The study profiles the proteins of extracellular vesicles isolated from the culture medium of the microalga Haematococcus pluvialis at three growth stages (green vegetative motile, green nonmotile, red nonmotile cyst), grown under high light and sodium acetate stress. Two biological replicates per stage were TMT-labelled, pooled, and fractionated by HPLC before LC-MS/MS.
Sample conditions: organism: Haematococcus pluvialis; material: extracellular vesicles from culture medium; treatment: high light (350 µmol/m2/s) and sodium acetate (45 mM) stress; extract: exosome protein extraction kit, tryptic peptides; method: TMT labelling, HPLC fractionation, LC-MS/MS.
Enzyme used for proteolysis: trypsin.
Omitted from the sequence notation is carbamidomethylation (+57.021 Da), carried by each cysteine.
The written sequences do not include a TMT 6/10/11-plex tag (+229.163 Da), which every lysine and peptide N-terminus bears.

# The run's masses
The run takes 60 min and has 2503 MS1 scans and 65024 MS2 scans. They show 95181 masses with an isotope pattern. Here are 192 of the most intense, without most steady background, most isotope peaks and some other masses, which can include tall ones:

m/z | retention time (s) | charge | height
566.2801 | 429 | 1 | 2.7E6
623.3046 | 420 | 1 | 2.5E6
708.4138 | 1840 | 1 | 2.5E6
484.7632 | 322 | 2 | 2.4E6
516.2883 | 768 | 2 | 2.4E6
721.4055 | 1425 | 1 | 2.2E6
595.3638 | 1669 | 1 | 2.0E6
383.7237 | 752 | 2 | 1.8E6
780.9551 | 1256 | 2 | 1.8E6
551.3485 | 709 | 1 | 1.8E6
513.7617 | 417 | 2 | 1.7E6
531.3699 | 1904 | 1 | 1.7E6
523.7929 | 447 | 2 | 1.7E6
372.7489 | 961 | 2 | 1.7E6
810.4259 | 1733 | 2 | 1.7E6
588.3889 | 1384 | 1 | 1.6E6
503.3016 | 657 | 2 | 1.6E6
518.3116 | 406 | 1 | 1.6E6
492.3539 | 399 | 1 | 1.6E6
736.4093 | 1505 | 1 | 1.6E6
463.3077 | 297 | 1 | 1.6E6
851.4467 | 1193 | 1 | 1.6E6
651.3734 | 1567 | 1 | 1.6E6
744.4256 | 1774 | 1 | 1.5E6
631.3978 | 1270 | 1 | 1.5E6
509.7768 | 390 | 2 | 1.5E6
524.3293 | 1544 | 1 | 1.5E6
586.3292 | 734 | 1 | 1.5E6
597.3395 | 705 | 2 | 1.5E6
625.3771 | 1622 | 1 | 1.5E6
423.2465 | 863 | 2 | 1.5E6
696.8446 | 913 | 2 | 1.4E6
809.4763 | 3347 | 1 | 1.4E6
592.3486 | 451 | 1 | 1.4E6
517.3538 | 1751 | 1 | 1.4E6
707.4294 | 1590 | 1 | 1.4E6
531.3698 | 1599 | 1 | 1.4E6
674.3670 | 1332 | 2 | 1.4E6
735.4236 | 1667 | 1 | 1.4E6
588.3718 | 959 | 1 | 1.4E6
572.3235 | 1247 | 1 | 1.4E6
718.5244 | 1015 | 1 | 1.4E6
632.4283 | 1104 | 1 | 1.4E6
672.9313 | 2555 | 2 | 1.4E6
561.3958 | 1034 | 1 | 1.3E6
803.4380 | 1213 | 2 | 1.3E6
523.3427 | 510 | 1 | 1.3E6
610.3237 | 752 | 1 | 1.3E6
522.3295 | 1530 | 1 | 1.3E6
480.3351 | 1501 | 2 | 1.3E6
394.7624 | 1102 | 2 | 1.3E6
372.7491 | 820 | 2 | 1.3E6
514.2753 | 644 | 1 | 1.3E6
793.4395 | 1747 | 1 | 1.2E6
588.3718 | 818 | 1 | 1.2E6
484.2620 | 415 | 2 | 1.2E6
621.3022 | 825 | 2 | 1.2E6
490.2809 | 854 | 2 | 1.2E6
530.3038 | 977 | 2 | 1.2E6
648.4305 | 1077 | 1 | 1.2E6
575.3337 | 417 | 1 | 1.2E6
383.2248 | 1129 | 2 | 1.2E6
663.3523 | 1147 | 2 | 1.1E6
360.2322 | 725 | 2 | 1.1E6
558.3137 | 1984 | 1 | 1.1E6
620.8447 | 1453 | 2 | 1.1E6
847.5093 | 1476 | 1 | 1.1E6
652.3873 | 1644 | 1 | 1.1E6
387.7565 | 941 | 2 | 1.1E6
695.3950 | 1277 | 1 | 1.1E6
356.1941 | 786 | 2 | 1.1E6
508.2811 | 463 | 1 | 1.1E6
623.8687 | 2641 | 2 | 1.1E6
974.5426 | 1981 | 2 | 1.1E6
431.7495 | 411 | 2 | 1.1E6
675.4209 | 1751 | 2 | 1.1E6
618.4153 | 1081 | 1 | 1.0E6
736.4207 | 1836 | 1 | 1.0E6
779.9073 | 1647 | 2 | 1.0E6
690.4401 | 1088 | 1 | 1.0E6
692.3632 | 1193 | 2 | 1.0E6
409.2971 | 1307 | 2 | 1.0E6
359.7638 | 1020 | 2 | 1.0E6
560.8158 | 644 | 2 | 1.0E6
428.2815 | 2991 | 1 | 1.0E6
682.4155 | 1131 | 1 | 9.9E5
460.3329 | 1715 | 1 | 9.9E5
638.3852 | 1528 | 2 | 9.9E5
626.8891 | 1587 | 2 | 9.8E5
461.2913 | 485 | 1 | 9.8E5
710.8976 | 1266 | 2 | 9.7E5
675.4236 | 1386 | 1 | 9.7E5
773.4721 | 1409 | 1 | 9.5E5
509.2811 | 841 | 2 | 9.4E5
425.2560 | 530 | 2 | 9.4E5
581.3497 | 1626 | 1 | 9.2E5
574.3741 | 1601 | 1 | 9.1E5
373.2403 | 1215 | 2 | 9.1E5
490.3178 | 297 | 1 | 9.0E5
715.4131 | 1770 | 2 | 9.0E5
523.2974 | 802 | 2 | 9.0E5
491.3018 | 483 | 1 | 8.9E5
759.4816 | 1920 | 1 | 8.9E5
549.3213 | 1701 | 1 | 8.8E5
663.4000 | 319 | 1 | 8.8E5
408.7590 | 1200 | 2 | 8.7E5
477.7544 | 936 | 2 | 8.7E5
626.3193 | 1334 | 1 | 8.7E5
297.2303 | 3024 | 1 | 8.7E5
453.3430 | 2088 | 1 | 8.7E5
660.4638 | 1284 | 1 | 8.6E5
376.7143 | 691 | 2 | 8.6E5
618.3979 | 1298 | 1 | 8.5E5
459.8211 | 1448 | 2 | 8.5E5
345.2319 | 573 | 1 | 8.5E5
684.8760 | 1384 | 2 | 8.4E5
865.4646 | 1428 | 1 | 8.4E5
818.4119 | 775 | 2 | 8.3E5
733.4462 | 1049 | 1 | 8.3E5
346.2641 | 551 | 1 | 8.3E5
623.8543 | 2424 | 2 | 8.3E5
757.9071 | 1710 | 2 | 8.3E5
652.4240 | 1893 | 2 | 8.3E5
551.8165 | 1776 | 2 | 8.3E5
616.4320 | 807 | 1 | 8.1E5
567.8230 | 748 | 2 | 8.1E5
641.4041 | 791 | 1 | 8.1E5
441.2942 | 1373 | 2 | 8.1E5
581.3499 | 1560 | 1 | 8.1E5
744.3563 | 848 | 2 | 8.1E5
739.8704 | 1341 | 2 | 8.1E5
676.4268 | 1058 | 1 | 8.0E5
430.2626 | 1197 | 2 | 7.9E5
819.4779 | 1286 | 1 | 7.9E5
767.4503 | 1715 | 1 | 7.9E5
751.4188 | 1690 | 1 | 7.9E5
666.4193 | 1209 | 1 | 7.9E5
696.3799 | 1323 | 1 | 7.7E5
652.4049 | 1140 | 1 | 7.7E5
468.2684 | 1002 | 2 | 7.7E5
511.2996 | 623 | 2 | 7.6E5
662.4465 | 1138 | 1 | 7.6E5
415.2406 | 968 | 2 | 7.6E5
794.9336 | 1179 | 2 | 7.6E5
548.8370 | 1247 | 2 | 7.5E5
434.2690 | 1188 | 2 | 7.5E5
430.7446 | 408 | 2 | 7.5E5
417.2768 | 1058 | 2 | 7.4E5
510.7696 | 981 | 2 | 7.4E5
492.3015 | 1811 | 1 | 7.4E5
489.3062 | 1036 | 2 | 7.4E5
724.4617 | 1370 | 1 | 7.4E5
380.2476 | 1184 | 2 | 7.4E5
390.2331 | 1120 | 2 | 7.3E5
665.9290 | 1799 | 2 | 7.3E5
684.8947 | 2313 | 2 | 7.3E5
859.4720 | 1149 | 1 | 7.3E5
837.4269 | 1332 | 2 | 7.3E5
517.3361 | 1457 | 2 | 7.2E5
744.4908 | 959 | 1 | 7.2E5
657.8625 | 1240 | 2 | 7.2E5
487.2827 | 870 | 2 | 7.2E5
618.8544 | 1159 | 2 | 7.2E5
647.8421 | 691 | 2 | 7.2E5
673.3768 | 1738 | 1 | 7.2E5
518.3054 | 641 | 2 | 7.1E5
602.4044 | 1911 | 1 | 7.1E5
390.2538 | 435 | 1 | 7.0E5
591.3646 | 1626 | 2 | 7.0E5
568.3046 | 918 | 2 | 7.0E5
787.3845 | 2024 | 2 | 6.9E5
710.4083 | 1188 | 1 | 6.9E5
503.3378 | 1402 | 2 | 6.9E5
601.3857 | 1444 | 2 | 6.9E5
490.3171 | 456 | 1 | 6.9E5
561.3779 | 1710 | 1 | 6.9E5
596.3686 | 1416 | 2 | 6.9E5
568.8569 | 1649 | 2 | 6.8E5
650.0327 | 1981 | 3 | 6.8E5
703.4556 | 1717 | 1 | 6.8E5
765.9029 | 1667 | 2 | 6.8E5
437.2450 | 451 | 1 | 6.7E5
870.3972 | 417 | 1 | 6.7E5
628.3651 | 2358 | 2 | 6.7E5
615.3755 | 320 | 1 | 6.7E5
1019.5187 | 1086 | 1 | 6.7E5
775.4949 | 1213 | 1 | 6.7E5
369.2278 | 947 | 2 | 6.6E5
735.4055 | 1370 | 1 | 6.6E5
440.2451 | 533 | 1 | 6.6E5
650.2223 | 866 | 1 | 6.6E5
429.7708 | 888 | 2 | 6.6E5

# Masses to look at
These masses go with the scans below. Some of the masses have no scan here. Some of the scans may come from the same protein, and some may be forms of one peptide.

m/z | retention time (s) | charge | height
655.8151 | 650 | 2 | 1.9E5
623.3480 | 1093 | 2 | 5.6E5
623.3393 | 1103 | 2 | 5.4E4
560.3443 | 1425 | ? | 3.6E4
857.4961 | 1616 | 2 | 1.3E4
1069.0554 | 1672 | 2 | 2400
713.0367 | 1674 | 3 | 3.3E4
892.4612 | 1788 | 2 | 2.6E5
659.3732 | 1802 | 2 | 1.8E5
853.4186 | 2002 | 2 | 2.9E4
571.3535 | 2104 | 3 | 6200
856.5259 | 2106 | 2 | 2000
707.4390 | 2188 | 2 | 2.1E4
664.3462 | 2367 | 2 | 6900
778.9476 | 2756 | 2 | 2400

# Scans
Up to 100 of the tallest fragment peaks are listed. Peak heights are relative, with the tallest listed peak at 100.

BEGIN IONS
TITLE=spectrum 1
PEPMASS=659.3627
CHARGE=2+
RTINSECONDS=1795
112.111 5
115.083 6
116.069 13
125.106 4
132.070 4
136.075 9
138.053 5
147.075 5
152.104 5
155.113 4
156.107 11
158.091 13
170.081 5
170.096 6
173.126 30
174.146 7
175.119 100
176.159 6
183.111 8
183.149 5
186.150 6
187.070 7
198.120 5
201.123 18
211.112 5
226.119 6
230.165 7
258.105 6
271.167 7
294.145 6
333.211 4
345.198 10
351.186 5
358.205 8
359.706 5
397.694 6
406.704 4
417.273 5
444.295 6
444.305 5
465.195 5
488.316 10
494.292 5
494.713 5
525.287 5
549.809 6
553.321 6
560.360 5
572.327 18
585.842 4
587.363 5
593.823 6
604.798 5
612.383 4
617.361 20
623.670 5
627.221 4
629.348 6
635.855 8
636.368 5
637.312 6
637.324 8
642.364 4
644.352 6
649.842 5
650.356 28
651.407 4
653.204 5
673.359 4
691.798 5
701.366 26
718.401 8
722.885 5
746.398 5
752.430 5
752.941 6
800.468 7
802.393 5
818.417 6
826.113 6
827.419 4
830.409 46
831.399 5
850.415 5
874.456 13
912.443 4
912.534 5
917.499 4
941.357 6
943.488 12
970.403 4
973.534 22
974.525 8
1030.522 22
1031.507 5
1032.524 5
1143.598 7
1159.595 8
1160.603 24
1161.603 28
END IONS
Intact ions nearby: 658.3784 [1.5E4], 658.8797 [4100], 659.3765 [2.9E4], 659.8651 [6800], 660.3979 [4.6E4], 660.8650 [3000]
Peak identities:
- 175.12: y1
- 830.41: b5
- 650.36: prec-H2O 2+
- 701.37: b4
- 973.53: y8
- 1030.52: b7
- 617.36: y5
- 572.33: b3
- 874.46: y7
- 158.09: y1-NH3
- 943.49: b6
- 488.32: y4
- 345.20: b1
- 358.21: y3-NH3
- 1143.60: b8
- 746.40: y6
ID: DVQEELSLR, 0.99
From: Uncharacterized protein (HaLaN_12353, A0A699Z9U8, Haematococcus lacustris)

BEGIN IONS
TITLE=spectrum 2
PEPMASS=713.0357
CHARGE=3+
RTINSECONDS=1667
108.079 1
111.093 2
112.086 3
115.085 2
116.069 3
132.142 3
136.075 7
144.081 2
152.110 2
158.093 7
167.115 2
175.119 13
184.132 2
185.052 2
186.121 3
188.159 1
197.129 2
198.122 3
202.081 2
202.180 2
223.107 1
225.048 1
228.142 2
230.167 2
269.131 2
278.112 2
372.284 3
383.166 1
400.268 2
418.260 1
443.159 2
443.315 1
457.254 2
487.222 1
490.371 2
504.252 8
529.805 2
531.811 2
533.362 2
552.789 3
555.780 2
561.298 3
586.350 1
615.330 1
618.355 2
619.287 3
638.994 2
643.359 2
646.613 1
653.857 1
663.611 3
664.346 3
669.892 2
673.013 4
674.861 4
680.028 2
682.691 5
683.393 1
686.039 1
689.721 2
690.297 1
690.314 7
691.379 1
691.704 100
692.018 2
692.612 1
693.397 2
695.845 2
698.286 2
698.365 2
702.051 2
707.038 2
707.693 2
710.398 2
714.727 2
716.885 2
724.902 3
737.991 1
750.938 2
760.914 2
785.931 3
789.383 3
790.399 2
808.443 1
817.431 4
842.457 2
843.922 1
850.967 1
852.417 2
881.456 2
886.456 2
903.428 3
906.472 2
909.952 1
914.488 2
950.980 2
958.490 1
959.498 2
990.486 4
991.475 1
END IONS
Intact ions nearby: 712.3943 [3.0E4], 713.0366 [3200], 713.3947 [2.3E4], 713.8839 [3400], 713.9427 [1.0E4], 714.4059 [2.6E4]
Peak identities:
- 691.70: prec-CH4SO 3+
- 175.12: y1
- 504.25: y5
- 158.09: y1-NH3
- 136.08: Imm-Y
- 690.31: y7
- 817.43: b12 2+
- 674.86: b9 2+
- 903.43: y9
- 789.38: y8
- 561.30: b7 2+
- 112.09: Imm-R-NH3
- 552.79: b7-NH3 2+
- 707.04: prec-H2O 3+
- 487.22: y5-NH3
ID: M[Oxidation]IRPQSYLNVADNSGAR, 0.90
From: Large ribosomal subunit protein uL14c (rpl14, A0A0S2ICW7, Haematococcus lacustris)

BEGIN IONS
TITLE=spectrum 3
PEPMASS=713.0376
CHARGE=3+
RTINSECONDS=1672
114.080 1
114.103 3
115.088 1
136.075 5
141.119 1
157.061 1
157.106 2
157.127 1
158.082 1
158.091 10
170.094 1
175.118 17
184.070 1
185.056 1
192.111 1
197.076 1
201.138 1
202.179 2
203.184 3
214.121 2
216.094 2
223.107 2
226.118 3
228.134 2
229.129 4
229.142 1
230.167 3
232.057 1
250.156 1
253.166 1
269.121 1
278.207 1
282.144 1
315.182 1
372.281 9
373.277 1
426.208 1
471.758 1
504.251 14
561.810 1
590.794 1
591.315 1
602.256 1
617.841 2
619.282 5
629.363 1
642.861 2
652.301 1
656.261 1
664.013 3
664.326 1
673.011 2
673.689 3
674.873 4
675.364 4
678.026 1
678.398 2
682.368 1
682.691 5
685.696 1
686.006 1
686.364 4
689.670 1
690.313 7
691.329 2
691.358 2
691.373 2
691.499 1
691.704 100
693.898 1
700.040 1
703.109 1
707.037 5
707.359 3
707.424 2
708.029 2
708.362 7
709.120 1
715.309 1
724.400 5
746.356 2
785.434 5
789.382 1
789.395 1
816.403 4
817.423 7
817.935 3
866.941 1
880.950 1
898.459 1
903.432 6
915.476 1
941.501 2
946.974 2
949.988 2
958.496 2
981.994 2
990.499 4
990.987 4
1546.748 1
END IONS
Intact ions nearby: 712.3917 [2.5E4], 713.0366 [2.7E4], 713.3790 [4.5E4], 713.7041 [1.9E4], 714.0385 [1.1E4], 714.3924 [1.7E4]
Same precursor as scan 2 and at about the same time. Shared peaks include that scan's b9 2+, b12 2+, y1, y5, y7, y8 and y9.
Peak identities:
- 691.70: prec-CH4SO 3+
- 175.12: y1
- 504.25: y5
- 158.09: y1-NH3
- 690.31: y7
- 817.42: b12 2+
- 903.43: y9
- 136.08: Imm-Y
- 619.28: y6
- 724.40: b10 2+
- 707.04: prec-H2O 3+
- 229.13: y2-NH3
- 674.87: b9 2+
- 707.36: prec-NH3 3+
- 230.17: cleaved tag
- 981.99: b16 2+
- 617.84: b8 2+
- 157.11: y1-H2O
- 746.36: y14 2+
- 941.50: b6-NH3
- 629.36: b3-NH3
- 789.38: y8
- 602.26: y6-NH3
- 315.18: b3-NH3 2+
- 880.95: y16 2+
ID: M[Oxidation]IRPQSYLNVADNSGAR, 0.99
From: Large ribosomal subunit protein uL14c (rpl14, A0A0S2ICW7, Haematococcus lacustris)

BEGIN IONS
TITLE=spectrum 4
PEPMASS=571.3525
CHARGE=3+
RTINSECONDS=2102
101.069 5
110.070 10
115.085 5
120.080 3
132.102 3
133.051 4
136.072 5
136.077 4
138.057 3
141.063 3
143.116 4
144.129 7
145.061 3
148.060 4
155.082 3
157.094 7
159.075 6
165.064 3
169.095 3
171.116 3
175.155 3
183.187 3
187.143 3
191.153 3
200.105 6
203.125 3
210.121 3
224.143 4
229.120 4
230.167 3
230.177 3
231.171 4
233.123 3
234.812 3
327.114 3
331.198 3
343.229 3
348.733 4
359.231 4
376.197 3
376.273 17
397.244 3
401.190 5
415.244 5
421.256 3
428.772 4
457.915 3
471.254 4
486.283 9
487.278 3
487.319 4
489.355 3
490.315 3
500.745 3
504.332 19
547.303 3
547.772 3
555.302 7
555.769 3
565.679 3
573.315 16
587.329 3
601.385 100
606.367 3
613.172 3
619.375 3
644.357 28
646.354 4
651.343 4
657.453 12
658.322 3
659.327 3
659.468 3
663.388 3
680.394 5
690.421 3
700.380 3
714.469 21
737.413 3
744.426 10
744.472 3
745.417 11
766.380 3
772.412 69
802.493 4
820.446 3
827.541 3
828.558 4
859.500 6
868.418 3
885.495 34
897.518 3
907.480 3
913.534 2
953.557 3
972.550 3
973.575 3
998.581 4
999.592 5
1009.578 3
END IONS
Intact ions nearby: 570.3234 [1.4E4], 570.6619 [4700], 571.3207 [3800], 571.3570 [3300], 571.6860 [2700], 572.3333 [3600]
Peak identities:
- 601.39: y3
- 772.41: b6
- 885.50: b7
- 644.36: b5
- 714.47: y4
- 504.33: y2
- 376.27: y1
- 573.32: b4
- 486.28: b3
- 555.30: b4-H2O
- 159.08: int(AS)
- 415.24: b2
- 101.07: Imm-Q
- 999.59: b8 13C
- 998.58: b8
- 230.17: cleaved tag
- 397.24: b2-H2O
- 565.68: prec-NH3 3+
- 827.54: y5
ID: NAASAQIILPQK, 0.99
From: Guanosine nucleotide diphosphate dissociation inhibitor (HaLaN_10276, A0A699Z4P5, Haematococcus lacustris)

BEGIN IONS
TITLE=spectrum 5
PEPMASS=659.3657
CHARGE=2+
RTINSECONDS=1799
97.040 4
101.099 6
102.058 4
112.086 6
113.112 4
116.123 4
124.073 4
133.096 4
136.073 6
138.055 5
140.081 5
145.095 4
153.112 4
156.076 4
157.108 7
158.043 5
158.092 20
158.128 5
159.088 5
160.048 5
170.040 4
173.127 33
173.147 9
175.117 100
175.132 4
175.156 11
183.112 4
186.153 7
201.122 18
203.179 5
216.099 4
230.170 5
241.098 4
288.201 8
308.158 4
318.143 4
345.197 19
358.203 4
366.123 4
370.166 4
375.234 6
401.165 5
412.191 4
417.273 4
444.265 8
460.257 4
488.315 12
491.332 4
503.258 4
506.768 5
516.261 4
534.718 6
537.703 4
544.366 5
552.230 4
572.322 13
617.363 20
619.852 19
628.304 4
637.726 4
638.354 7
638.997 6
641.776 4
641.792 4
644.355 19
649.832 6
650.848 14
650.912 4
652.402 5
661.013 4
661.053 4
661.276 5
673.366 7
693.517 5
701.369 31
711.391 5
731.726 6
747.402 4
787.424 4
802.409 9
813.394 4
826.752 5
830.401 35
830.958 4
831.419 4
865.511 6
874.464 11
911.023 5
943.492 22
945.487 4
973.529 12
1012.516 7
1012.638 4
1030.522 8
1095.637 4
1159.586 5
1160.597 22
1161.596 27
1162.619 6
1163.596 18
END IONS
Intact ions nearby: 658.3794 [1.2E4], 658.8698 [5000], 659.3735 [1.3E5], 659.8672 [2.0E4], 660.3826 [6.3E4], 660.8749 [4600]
Same precursor as scan 1 and at about the same time. Shared peaks include scan 1's b5, b6, b7, y1, y4, y5, y7 and y8.
Peak identities:
- 175.12: y1
- 830.40: b5
- 173.13: int(LS-CO)
- 701.37: b4
- 943.49: b6
- 158.09: y1-NH3
- 617.36: y5
- 345.20: b1
- 201.12: int(LS)
- 650.85: prec-NH3 2+
- 572.32: b3
- 488.32: y4
- 973.53: y8
- 874.46: y7
- 802.41: a5
- 288.20: y2
- 444.27: b2
- 1030.52: b7
- 1012.52: b7-H2O
- 673.37: a4
- 157.11: y1-H2O
- 112.09: Imm-R-NH3
- 375.23: y3
- 230.17: cleaved tag
- 358.20: y3-NH3
- 183.11: int(LS-H2O)
ID: DVQEELSLR, 0.99
From: Uncharacterized protein (HaLaN_12353, A0A699Z9U8, Haematococcus lacustris)

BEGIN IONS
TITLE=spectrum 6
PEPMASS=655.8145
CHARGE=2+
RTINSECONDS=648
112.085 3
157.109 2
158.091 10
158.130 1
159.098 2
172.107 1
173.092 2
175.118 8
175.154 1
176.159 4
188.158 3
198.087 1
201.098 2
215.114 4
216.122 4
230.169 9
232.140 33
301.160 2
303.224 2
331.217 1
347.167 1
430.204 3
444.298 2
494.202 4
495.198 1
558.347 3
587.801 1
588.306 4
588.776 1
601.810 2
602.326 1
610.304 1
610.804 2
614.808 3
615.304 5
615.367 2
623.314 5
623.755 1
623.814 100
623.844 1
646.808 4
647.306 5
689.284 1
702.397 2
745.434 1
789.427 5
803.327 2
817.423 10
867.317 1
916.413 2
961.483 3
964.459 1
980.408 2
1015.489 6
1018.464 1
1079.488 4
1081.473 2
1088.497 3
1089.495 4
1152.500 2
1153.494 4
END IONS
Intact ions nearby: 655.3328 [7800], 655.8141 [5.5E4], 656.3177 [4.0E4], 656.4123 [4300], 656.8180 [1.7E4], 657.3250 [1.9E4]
Peak identities:
- 623.81: prec-CH4SO 2+
- 232.14: y2
- 158.09: y1-NH3
- 817.42: b6
- 230.17: cleaved tag
- 175.12: y1
- 1015.49: b8-CH4SO
- 647.31: prec-NH3 2+
- 789.43: a6
- 215.11: y2-NH3
- 646.81: prec-H2O 2+
- 494.20: y4
- 1079.49: b8
- 430.20: y4-CH4SO
- 112.09: Imm-R-NH3
- 558.35: b3
- 803.33: y8-CH4SO
- 303.22: a1
- 615.37: b4
- 916.41: y9-CH4SO
- 444.30: b2
- 980.41: y9
- 702.40: b5
- 157.11: y1-H2O
- 867.32: y8
- 331.22: b1
- 347.17: y3
- 689.28: y7-CH4SO
- 964.46: b7
ID: TLNGSDM[Oxidation]DGR, 0.99
From: RRM domain-containing protein (HaLaN_01711, A0A699YA09, Haematococcus lacustris)

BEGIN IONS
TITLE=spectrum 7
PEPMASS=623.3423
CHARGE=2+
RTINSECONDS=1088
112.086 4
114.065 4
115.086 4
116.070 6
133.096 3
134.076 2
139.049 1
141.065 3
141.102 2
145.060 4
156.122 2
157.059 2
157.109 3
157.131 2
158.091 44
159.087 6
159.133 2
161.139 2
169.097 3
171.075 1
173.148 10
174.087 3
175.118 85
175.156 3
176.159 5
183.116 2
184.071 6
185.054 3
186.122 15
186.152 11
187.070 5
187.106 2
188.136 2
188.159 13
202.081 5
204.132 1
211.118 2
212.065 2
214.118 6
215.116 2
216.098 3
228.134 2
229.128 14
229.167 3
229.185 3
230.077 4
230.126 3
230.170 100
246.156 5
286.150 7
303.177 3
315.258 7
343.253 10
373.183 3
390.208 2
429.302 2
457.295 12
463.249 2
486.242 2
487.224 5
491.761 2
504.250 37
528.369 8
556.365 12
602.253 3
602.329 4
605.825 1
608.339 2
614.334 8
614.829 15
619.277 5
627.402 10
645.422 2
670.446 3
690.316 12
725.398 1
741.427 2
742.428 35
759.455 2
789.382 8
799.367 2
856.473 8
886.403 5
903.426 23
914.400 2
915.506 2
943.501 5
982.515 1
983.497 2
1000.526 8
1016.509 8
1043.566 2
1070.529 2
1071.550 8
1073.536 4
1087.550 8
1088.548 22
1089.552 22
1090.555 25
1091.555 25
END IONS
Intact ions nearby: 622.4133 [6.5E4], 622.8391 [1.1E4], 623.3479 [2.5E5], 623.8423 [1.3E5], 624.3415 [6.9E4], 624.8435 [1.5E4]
Against scan 2, this peptide measures about 891.42 Da lighter. Recurring here: that scan's y1, y5, y7, y8 and y9.
Peak identities:
- 230.17: cleaved tag
- 175.12: y1
- 158.09: y1-NH3
- 504.25: y5
- 742.43: b5
- 903.43: y9
- 614.83: prec-NH3 2+
- 186.12: int(NV-CO)
- 229.13: y2-NH3
- 556.37: b3
- 457.30: b2
- 690.32: y7
- 343.25: b1
- 627.40: b4
- 789.38: y8
- 856.47: b6
- 1071.55: b9
- 528.37: a3
- 614.33: prec-H2O 2+
- 1000.53: b8
- 315.26: a1
- 286.15: y3-NH3
- 214.12: int(NV)
- 184.07: int(NS-H2O)
- 202.08: int(NS)
- 619.28: y6
- 187.07: int(AD)
- 886.40: y9-NH3
- 487.22: y5-NH3
- 246.16: y2
- 943.50: b7
- 230.08: int(DN)
- 145.06: int(SG)
- 112.09: Imm-R-NH3
- 157.11: y1-H2O
- 174.09: int(NS-CO)
- 373.18: y4-NH3
- 602.25: y6-NH3
- 303.18: y3
- 216.10: int(SGA)
- 1043.57: a9
- 390.21: y4
- 983.50: b8-NH3
- 915.51: a7
- 429.30: a2
- 486.24: y5-H2O
- 725.40: b5-NH3
- 982.52: b8-H2O
ID: LNVADNSGAR, 0.99
From: Large ribosomal subunit protein uL14c (rpl14, A0A0S2ICW7, Haematococcus lacustris)

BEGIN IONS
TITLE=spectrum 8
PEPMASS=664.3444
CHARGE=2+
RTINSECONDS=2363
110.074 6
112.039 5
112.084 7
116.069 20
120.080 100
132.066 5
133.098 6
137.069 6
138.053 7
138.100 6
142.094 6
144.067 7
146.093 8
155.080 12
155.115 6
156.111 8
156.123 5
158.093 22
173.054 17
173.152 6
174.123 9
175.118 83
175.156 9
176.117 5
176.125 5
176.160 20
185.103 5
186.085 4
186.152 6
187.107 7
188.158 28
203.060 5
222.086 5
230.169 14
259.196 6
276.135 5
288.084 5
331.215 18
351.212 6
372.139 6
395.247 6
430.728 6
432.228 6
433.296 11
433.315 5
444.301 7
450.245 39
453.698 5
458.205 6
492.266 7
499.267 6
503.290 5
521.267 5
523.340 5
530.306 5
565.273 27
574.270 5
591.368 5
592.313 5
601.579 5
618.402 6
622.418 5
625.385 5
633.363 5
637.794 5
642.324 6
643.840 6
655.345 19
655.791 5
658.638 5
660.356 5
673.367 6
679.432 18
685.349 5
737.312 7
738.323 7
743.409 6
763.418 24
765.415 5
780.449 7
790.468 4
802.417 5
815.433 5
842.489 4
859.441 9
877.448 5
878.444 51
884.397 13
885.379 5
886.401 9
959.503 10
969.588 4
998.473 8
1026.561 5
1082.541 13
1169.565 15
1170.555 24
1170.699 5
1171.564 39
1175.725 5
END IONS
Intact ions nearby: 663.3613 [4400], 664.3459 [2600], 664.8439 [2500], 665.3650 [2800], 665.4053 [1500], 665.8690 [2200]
Peak identities:
- 120.08: Imm-F
- 175.12: y1
- 878.44: b6
- 450.25: y4
- 565.27: y5
- 763.42: b5
- 158.09: y1-NH3
- 655.35: prec-H2O 2+
- 331.22: b1
- 230.17: cleaved tag
- 884.40: y8
- 1082.54: b8
- 444.30: b2
- 737.31: y7
- 276.14: int(FGA)
- 591.37: b3
- 288.08: int(GDD)
ID: TLFGDDFGAR, 0.99
From: Uncharacterized protein (HaLaN_25991, A0A6A0A4E9, Haematococcus lacustris)

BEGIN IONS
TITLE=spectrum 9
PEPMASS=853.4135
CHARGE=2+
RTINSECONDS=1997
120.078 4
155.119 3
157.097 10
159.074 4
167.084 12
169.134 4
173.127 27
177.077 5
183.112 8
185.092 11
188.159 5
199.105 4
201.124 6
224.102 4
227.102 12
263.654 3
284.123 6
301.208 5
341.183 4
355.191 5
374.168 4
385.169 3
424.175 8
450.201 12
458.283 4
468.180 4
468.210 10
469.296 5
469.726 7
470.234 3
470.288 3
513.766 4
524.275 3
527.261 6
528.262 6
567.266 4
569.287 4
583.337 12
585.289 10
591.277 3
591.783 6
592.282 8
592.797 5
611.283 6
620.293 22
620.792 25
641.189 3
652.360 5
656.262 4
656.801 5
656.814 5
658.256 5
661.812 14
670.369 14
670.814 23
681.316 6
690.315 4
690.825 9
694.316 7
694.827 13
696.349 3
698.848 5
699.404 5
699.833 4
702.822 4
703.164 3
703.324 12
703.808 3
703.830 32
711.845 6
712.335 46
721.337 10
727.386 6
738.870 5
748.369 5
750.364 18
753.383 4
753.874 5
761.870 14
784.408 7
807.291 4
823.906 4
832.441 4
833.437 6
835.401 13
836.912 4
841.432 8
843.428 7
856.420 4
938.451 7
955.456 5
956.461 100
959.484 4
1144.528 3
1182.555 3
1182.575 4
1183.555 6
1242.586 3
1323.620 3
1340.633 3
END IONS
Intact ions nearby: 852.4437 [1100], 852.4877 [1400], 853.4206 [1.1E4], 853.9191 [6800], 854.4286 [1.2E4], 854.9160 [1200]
Peak identities:
- 956.46: b10
- 750.36: y7
- 670.37: b6
- 583.34: b5
- 585.29: int(PEGTTV)
- 841.43: b9
- 938.45: b10-H2O
- 784.41: b8
- 727.39: b7
- 284.12: int(PEG)
- 469.30: b3
- 301.21: b1
- 652.36: b6-H2O
- 120.08: Imm-F
- 1182.56: b12
- 385.17: int(PEGT)
- 1340.63: b14
- 524.28: y5
ID: APAGGSGGGDPEGTTVF, 0.99
From: RRM domain-containing protein (HaLaN_01711, A0A699YA09, Haematococcus lacustris)

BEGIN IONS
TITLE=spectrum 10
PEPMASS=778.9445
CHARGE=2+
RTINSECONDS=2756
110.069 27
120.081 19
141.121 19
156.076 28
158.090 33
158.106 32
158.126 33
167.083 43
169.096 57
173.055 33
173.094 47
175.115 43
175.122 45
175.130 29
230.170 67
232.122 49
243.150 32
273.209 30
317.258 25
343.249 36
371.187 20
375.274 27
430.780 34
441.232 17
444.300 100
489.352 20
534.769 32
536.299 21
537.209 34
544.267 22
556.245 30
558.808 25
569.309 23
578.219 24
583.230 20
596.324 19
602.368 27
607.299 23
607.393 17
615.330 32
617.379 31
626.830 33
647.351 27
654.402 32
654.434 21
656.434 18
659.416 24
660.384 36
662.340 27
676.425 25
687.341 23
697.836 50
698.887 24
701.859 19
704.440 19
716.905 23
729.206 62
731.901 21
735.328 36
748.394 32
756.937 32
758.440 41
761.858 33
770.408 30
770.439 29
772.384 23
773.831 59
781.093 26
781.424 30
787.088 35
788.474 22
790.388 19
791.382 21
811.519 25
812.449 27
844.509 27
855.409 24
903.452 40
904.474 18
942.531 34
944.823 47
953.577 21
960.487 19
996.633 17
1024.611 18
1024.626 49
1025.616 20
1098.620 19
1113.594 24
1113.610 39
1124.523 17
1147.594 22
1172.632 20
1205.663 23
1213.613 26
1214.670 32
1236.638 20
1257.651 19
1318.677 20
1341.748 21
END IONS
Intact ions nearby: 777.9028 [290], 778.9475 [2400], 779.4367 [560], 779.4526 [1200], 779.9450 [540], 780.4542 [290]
Peak identities:
- 444.30: b2
- 230.17: cleaved tag
- 1024.63: b8
- 175.12: y1
- 903.45: y8
- 1113.61: y10
- 343.25: b1
- 158.09: y1-NH3
- 1214.67: y11
- 770.44: prec-NH3 2+
- 772.38: y7-H2O
- 654.43: b4
- 953.58: b7
- 790.39: y7
- 120.08: Imm-F
- 996.63: a8
ID: LTPILEGAPNFR, 0.90
From: Tyrosine specific protein phosphatases domain-containing protein (HaLaN_04738, A0A699YHB8, Haematococcus lacustris)

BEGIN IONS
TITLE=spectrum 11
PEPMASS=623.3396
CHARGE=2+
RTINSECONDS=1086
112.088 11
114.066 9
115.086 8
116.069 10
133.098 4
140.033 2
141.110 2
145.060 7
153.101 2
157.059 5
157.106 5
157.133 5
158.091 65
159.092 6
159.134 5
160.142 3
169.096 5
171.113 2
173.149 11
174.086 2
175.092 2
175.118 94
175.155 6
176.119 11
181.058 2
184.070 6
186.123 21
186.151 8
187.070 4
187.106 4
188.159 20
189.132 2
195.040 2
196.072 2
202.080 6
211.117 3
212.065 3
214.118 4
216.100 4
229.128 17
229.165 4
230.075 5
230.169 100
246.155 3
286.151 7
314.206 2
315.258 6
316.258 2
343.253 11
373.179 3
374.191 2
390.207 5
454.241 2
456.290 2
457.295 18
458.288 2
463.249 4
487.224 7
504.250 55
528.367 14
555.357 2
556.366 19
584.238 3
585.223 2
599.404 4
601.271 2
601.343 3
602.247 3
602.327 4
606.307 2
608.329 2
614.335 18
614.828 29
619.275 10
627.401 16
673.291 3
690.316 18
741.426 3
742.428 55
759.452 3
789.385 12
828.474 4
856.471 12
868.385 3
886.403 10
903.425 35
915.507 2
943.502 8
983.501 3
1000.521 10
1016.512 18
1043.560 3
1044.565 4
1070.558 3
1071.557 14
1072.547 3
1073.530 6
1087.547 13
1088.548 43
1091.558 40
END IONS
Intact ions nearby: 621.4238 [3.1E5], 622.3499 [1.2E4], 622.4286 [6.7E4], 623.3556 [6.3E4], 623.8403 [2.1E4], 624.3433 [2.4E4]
The same precursor as scan 7 and at about the same time. Recurring here: that scan's y1, y2, y4, y5, y6, y7, y8 and y9.
Peak identities:
- 230.17: cleaved tag
- 175.12: y1
- 158.09: y1-NH3
- 504.25: y5
- 742.43: b5
- 903.43: y9
- 614.83: prec-NH3 2+
- 186.12: int(NV-CO)
- 556.37: b3
- 690.32: y7
- 457.30: b2
- 614.34: prec-H2O 2+
- 229.13: y2-NH3
- 627.40: b4
- 528.37: a3
- 1071.56: b9
- 789.39: y8
- 856.47: b6
- 343.25: b1
- 112.09: Imm-R-NH3
- 619.28: y6
- 886.40: y9-NH3
- 1000.52: b8
- 943.50: b7
- 487.22: y5-NH3
- 286.15: y3-NH3
- 145.06: int(SG)
- 315.26: a1
- 184.07: int(NS-H2O)
- 202.08: int(NS)
- 230.08: int(DN)
- 390.21: y4
- 157.11: y1-H2O
- 187.07: int(AD)
- 214.12: int(NV)
- 599.40: a4
- 828.47: a6
- 373.18: y4-NH3
- 673.29: y7-NH3
- 602.25: y6-NH3
- 983.50: b8-NH3
- 1043.56: a9
- 246.16: y2
- 171.11: int(VA)
- 915.51: a7
- 601.27: y6-H2O
- 174.09: int(NS-CO)
ID: LNVADNSGAR, 0.99
From: Large ribosomal subunit protein uL14c (rpl14, A0A0S2ICW7, Haematococcus lacustris)

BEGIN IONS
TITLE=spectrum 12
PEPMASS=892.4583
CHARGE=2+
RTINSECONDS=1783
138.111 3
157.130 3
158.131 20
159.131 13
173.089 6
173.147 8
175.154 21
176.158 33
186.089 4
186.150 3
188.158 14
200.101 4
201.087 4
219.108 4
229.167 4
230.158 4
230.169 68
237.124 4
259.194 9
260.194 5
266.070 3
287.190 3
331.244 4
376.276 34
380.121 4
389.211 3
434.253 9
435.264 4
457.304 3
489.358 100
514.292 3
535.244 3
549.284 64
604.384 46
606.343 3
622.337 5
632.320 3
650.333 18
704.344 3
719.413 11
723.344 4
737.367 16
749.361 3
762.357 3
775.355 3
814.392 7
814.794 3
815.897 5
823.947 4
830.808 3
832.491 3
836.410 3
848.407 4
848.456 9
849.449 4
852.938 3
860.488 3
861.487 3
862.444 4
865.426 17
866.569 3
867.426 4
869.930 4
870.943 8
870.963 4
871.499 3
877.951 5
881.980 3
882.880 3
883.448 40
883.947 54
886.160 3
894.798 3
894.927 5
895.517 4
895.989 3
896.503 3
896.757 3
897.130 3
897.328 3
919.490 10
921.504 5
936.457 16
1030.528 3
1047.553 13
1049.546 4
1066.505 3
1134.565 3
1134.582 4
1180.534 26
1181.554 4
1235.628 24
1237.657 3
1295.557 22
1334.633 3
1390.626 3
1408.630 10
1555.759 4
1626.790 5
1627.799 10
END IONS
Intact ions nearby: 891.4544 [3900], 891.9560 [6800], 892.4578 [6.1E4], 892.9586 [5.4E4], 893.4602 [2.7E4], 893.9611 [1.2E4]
Peak identities:
- 489.36: y2
- 230.17: cleaved tag
- 549.28: b3
- 883.95: prec-NH3 2+
- 604.38: y3
- 883.45: prec-H2O 2+
- 376.28: y1
- 1180.53: b9
- 1235.63: y9
- 1295.56: b10
- 650.33: b4
- 865.43: b6
- 936.46: b7
- 737.37: b5
- 1047.55: y7
- 719.41: y4
- 1408.63: b11
- 919.49: y6
- 434.25: b2
- 259.19: a1
- 848.46: y5
- 622.34: a4
- 200.10: int(QA)
- 201.09: int(AE)
- 848.41: b6-NH3
- 1134.58: y8
- 1030.53: y7-NH3
- 749.36: y11 2+
- 287.19: b1
- 1390.63: b11-H2O
- 632.32: b4-H2O
ID: GFDTSQAEDDIK, 0.99
From: RRM domain-containing protein (HaLaN_01711, A0A699YA09, Haematococcus lacustris)

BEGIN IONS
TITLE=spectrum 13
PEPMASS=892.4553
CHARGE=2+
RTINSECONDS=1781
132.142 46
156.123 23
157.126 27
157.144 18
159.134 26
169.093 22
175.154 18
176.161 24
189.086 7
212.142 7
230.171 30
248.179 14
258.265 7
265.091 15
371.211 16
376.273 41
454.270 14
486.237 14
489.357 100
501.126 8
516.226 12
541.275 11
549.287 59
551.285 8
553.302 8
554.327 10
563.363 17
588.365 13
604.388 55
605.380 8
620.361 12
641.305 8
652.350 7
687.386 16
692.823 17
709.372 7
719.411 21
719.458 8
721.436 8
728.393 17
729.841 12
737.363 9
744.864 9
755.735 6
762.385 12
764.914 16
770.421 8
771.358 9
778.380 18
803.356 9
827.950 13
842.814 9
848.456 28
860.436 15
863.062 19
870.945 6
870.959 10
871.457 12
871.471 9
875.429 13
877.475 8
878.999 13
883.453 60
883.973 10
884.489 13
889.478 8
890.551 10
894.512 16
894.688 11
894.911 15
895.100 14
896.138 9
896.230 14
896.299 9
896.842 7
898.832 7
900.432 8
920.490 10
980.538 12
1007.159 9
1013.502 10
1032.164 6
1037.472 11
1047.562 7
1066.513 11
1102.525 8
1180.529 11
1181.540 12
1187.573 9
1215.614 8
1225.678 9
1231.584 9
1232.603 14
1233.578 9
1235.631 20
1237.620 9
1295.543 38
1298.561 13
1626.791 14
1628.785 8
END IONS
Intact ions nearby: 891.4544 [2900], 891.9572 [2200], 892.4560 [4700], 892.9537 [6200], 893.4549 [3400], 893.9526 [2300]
The same precursor as scan 12 and at about the same time. Recurring here: scan 12's b10, y1, y2, y3, y4, y5, y7 and y9.
Peak identities:
- 489.36: y2
- 883.45: prec-H2O 2+
- 549.29: b3
- 604.39: y3
- 376.27: y1
- 1295.54: b10
- 230.17: cleaved tag
- 848.46: y5
- 719.41: y4
- 1235.63: y9
- 1181.54: b9 13C
- 1180.53: b9
- 737.36: b5
- 1047.56: y7
- 709.37: a5
ID: GFDTSQAEDDIK, 0.99
From: RRM domain-containing protein (HaLaN_01711, A0A699YA09, Haematococcus lacustris)

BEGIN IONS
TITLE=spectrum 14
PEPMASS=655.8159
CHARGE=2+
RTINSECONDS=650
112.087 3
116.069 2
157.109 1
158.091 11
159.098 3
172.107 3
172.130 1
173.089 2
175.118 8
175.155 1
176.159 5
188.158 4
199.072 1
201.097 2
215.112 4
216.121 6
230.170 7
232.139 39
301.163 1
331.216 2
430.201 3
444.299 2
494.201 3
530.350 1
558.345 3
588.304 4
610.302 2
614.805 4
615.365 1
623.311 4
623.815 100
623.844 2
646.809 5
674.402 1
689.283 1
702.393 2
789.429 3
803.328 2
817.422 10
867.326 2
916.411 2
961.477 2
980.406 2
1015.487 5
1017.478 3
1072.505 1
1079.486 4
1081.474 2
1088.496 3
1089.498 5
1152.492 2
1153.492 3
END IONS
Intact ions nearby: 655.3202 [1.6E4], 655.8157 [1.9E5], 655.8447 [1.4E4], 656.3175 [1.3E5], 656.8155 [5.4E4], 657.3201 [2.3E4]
Same precursor as scan 6 and at about the same time. The peaks in common include scan 6's b5, b6, b8, y1, y2, y4, y8 and y9.
Peak identities:
- 623.82: prec-CH4SO 2+
- 232.14: y2
- 158.09: y1-NH3
- 817.42: b6
- 175.12: y1
- 230.17: cleaved tag
- 646.81: prec-H2O 2+
- 1015.49: b8-CH4SO
- 215.11: y2-NH3
- 1079.49: b8
- 789.43: a6
- 430.20: y4-CH4SO
- 112.09: Imm-R-NH3
- 494.20: y4
- 558.35: b3
- 444.30: b2
- 331.22: b1
- 803.33: y8-CH4SO
- 916.41: y9-CH4SO
- 980.41: y9
- 867.33: y8
- 702.39: b5
- 615.37: b4
- 1072.51: b9-CH4SO
- 530.35: a3
- 157.11: y1-H2O
- 689.28: y7-CH4SO
- 674.40: a5
ID: TLNGSDM[Oxidation]DGR, 0.99
From: RRM domain-containing protein (HaLaN_01711, A0A699YA09, Haematococcus lacustris)

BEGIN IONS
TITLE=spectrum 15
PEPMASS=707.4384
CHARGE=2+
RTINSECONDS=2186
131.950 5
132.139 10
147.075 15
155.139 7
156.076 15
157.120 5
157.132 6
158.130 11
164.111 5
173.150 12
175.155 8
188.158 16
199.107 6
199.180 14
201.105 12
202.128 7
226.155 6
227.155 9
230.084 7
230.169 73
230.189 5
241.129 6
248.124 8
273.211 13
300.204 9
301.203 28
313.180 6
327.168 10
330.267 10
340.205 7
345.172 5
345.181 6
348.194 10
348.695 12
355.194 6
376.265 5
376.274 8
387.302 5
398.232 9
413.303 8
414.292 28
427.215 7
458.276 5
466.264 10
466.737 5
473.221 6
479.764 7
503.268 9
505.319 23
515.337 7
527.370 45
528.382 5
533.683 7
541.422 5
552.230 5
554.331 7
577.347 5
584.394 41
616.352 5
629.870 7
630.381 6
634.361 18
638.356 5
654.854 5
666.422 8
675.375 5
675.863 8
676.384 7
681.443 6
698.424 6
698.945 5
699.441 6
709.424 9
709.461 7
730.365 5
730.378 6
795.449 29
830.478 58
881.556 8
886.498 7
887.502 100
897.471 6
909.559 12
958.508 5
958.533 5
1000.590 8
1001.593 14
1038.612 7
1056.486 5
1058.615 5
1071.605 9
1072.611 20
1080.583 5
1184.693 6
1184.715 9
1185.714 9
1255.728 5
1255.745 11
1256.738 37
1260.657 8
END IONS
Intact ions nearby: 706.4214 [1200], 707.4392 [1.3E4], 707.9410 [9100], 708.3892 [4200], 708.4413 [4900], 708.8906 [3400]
Peak identities:
- 887.50: y6
- 230.17: cleaved tag
- 830.48: y5
- 527.37: b3
- 584.39: b4
- 301.20: b1
- 414.29: b2
- 505.32: y2
- 634.36: y3
- 273.21: a1
- 909.56: b7
- 376.27: y1
- 1000.59: y7
- 1038.61: b8
- 698.42: prec-H2O 2+
- 681.44: b5
- 616.35: y3-H2O
ID: ALLGPVEEK, 0.99
From: Guanosine nucleotide diphosphate dissociation inhibitor (HaLaN_10276, A0A699Z4P5, Haematococcus lacustris)

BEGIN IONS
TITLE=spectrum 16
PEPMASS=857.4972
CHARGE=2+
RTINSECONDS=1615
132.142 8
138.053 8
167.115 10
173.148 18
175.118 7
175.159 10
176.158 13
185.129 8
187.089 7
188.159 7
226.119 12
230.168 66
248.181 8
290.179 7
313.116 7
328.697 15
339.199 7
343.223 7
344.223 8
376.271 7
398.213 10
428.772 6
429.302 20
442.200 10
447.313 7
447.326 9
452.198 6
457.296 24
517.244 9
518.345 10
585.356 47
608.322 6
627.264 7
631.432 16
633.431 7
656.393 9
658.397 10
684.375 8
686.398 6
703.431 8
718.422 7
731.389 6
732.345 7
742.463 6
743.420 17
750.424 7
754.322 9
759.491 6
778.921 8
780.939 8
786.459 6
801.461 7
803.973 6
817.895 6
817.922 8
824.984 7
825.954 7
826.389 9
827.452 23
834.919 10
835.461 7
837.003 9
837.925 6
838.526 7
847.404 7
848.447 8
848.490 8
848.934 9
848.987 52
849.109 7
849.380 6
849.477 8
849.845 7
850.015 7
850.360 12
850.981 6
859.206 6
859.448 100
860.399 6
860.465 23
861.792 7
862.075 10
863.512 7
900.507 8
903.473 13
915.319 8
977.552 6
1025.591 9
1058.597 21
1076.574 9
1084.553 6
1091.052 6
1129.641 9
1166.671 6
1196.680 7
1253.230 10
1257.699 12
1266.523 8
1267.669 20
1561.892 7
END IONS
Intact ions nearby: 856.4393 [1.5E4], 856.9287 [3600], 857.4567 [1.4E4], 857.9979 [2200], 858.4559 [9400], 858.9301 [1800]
Peak identities:
- 230.17: cleaved tag
- 848.99: prec-NH3 2+
- 585.36: b3
- 457.30: b2
- 1058.60: y8
- 429.30: a2
- 1267.67: b10
- 743.42: b5
- 631.43: y4
- 1257.70: y10
- 518.35: y3
- 1129.64: y9
- 656.39: b4
- 848.49: prec-H2O 2+
- 447.31: y2
- 376.27: y1
- 759.49: y5
- 428.77: y6 2+
- 742.46: y5-NH3
ID: NIQASDPQLAAK, 0.99
From: MFS domain-containing protein (HaLaN_12316, A0A699Z0C2, Haematococcus lacustris)

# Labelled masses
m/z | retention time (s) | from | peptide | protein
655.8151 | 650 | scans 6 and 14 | TLNGSDM[Oxidation]DGR | RRM domain-containing protein (A0A699YA09)
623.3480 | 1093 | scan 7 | LNVADNSGAR | rpl14
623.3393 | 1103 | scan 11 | LNVADNSGAR | rpl14
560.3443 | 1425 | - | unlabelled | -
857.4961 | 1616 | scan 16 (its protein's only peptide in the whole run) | NIQASDPQLAAK | MFS domain-containing protein (A0A699Z0C2) (rests on one peptide)
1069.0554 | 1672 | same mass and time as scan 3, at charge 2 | M[Oxidation]IRPQSYLNVADNSGAR | rpl14
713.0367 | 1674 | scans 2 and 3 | M[Oxidation]IRPQSYLNVADNSGAR | rpl14
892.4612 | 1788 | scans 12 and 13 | GFDTSQAEDDIK | RRM domain-containing protein (A0A699YA09)
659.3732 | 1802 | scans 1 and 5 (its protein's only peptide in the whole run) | DVQEELSLR | Uncharacterized protein (A0A699Z9U8) (rests on one peptide)
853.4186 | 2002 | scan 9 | APAGGSGGGDPEGTTVF | RRM domain-containing protein (A0A699YA09)
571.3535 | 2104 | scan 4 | NAASAQIILPQK | Guanosine nucleotide diphosphate dissociation inhibitor (A0A699Z4P5)
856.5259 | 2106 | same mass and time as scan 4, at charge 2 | NAASAQIILPQK | Guanosine nucleotide diphosphate dissociation inhibitor (A0A699Z4P5)
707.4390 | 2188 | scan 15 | ALLGPVEEK | Guanosine nucleotide diphosphate dissociation inhibitor (A0A699Z4P5)
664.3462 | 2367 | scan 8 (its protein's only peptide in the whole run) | TLFGDDFGAR | Uncharacterized protein (A0A6A0A4E9) (rests on one peptide)
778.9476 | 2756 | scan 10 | LTPILEGAPNFR | Tyrosine specific protein phosphatases domain-containing protein (A0A699YHB8)

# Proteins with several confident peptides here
- Scans 2, 3, 7 and 11: 2 peptides of Large ribosomal subunit protein uL14c (rpl14, A0A0S2ICW7, Haematococcus lacustris). These scans cover residues 1-17 of its 119 residues.
- Scans 4 and 15: 2 peptides of Guanosine nucleotide diphosphate dissociation inhibitor (HaLaN_10276, A0A699Z4P5, Haematococcus lacustris). These scans cover residues 247-258 and 305-313 of its 362 residues.
- Scans 6, 9, 12, 13 and 14: 3 peptides of RRM domain-containing protein (HaLaN_01711, A0A699YA09, Haematococcus lacustris). These scans cover residues 169-178, 192-208 and 211-222 of its 295 residues.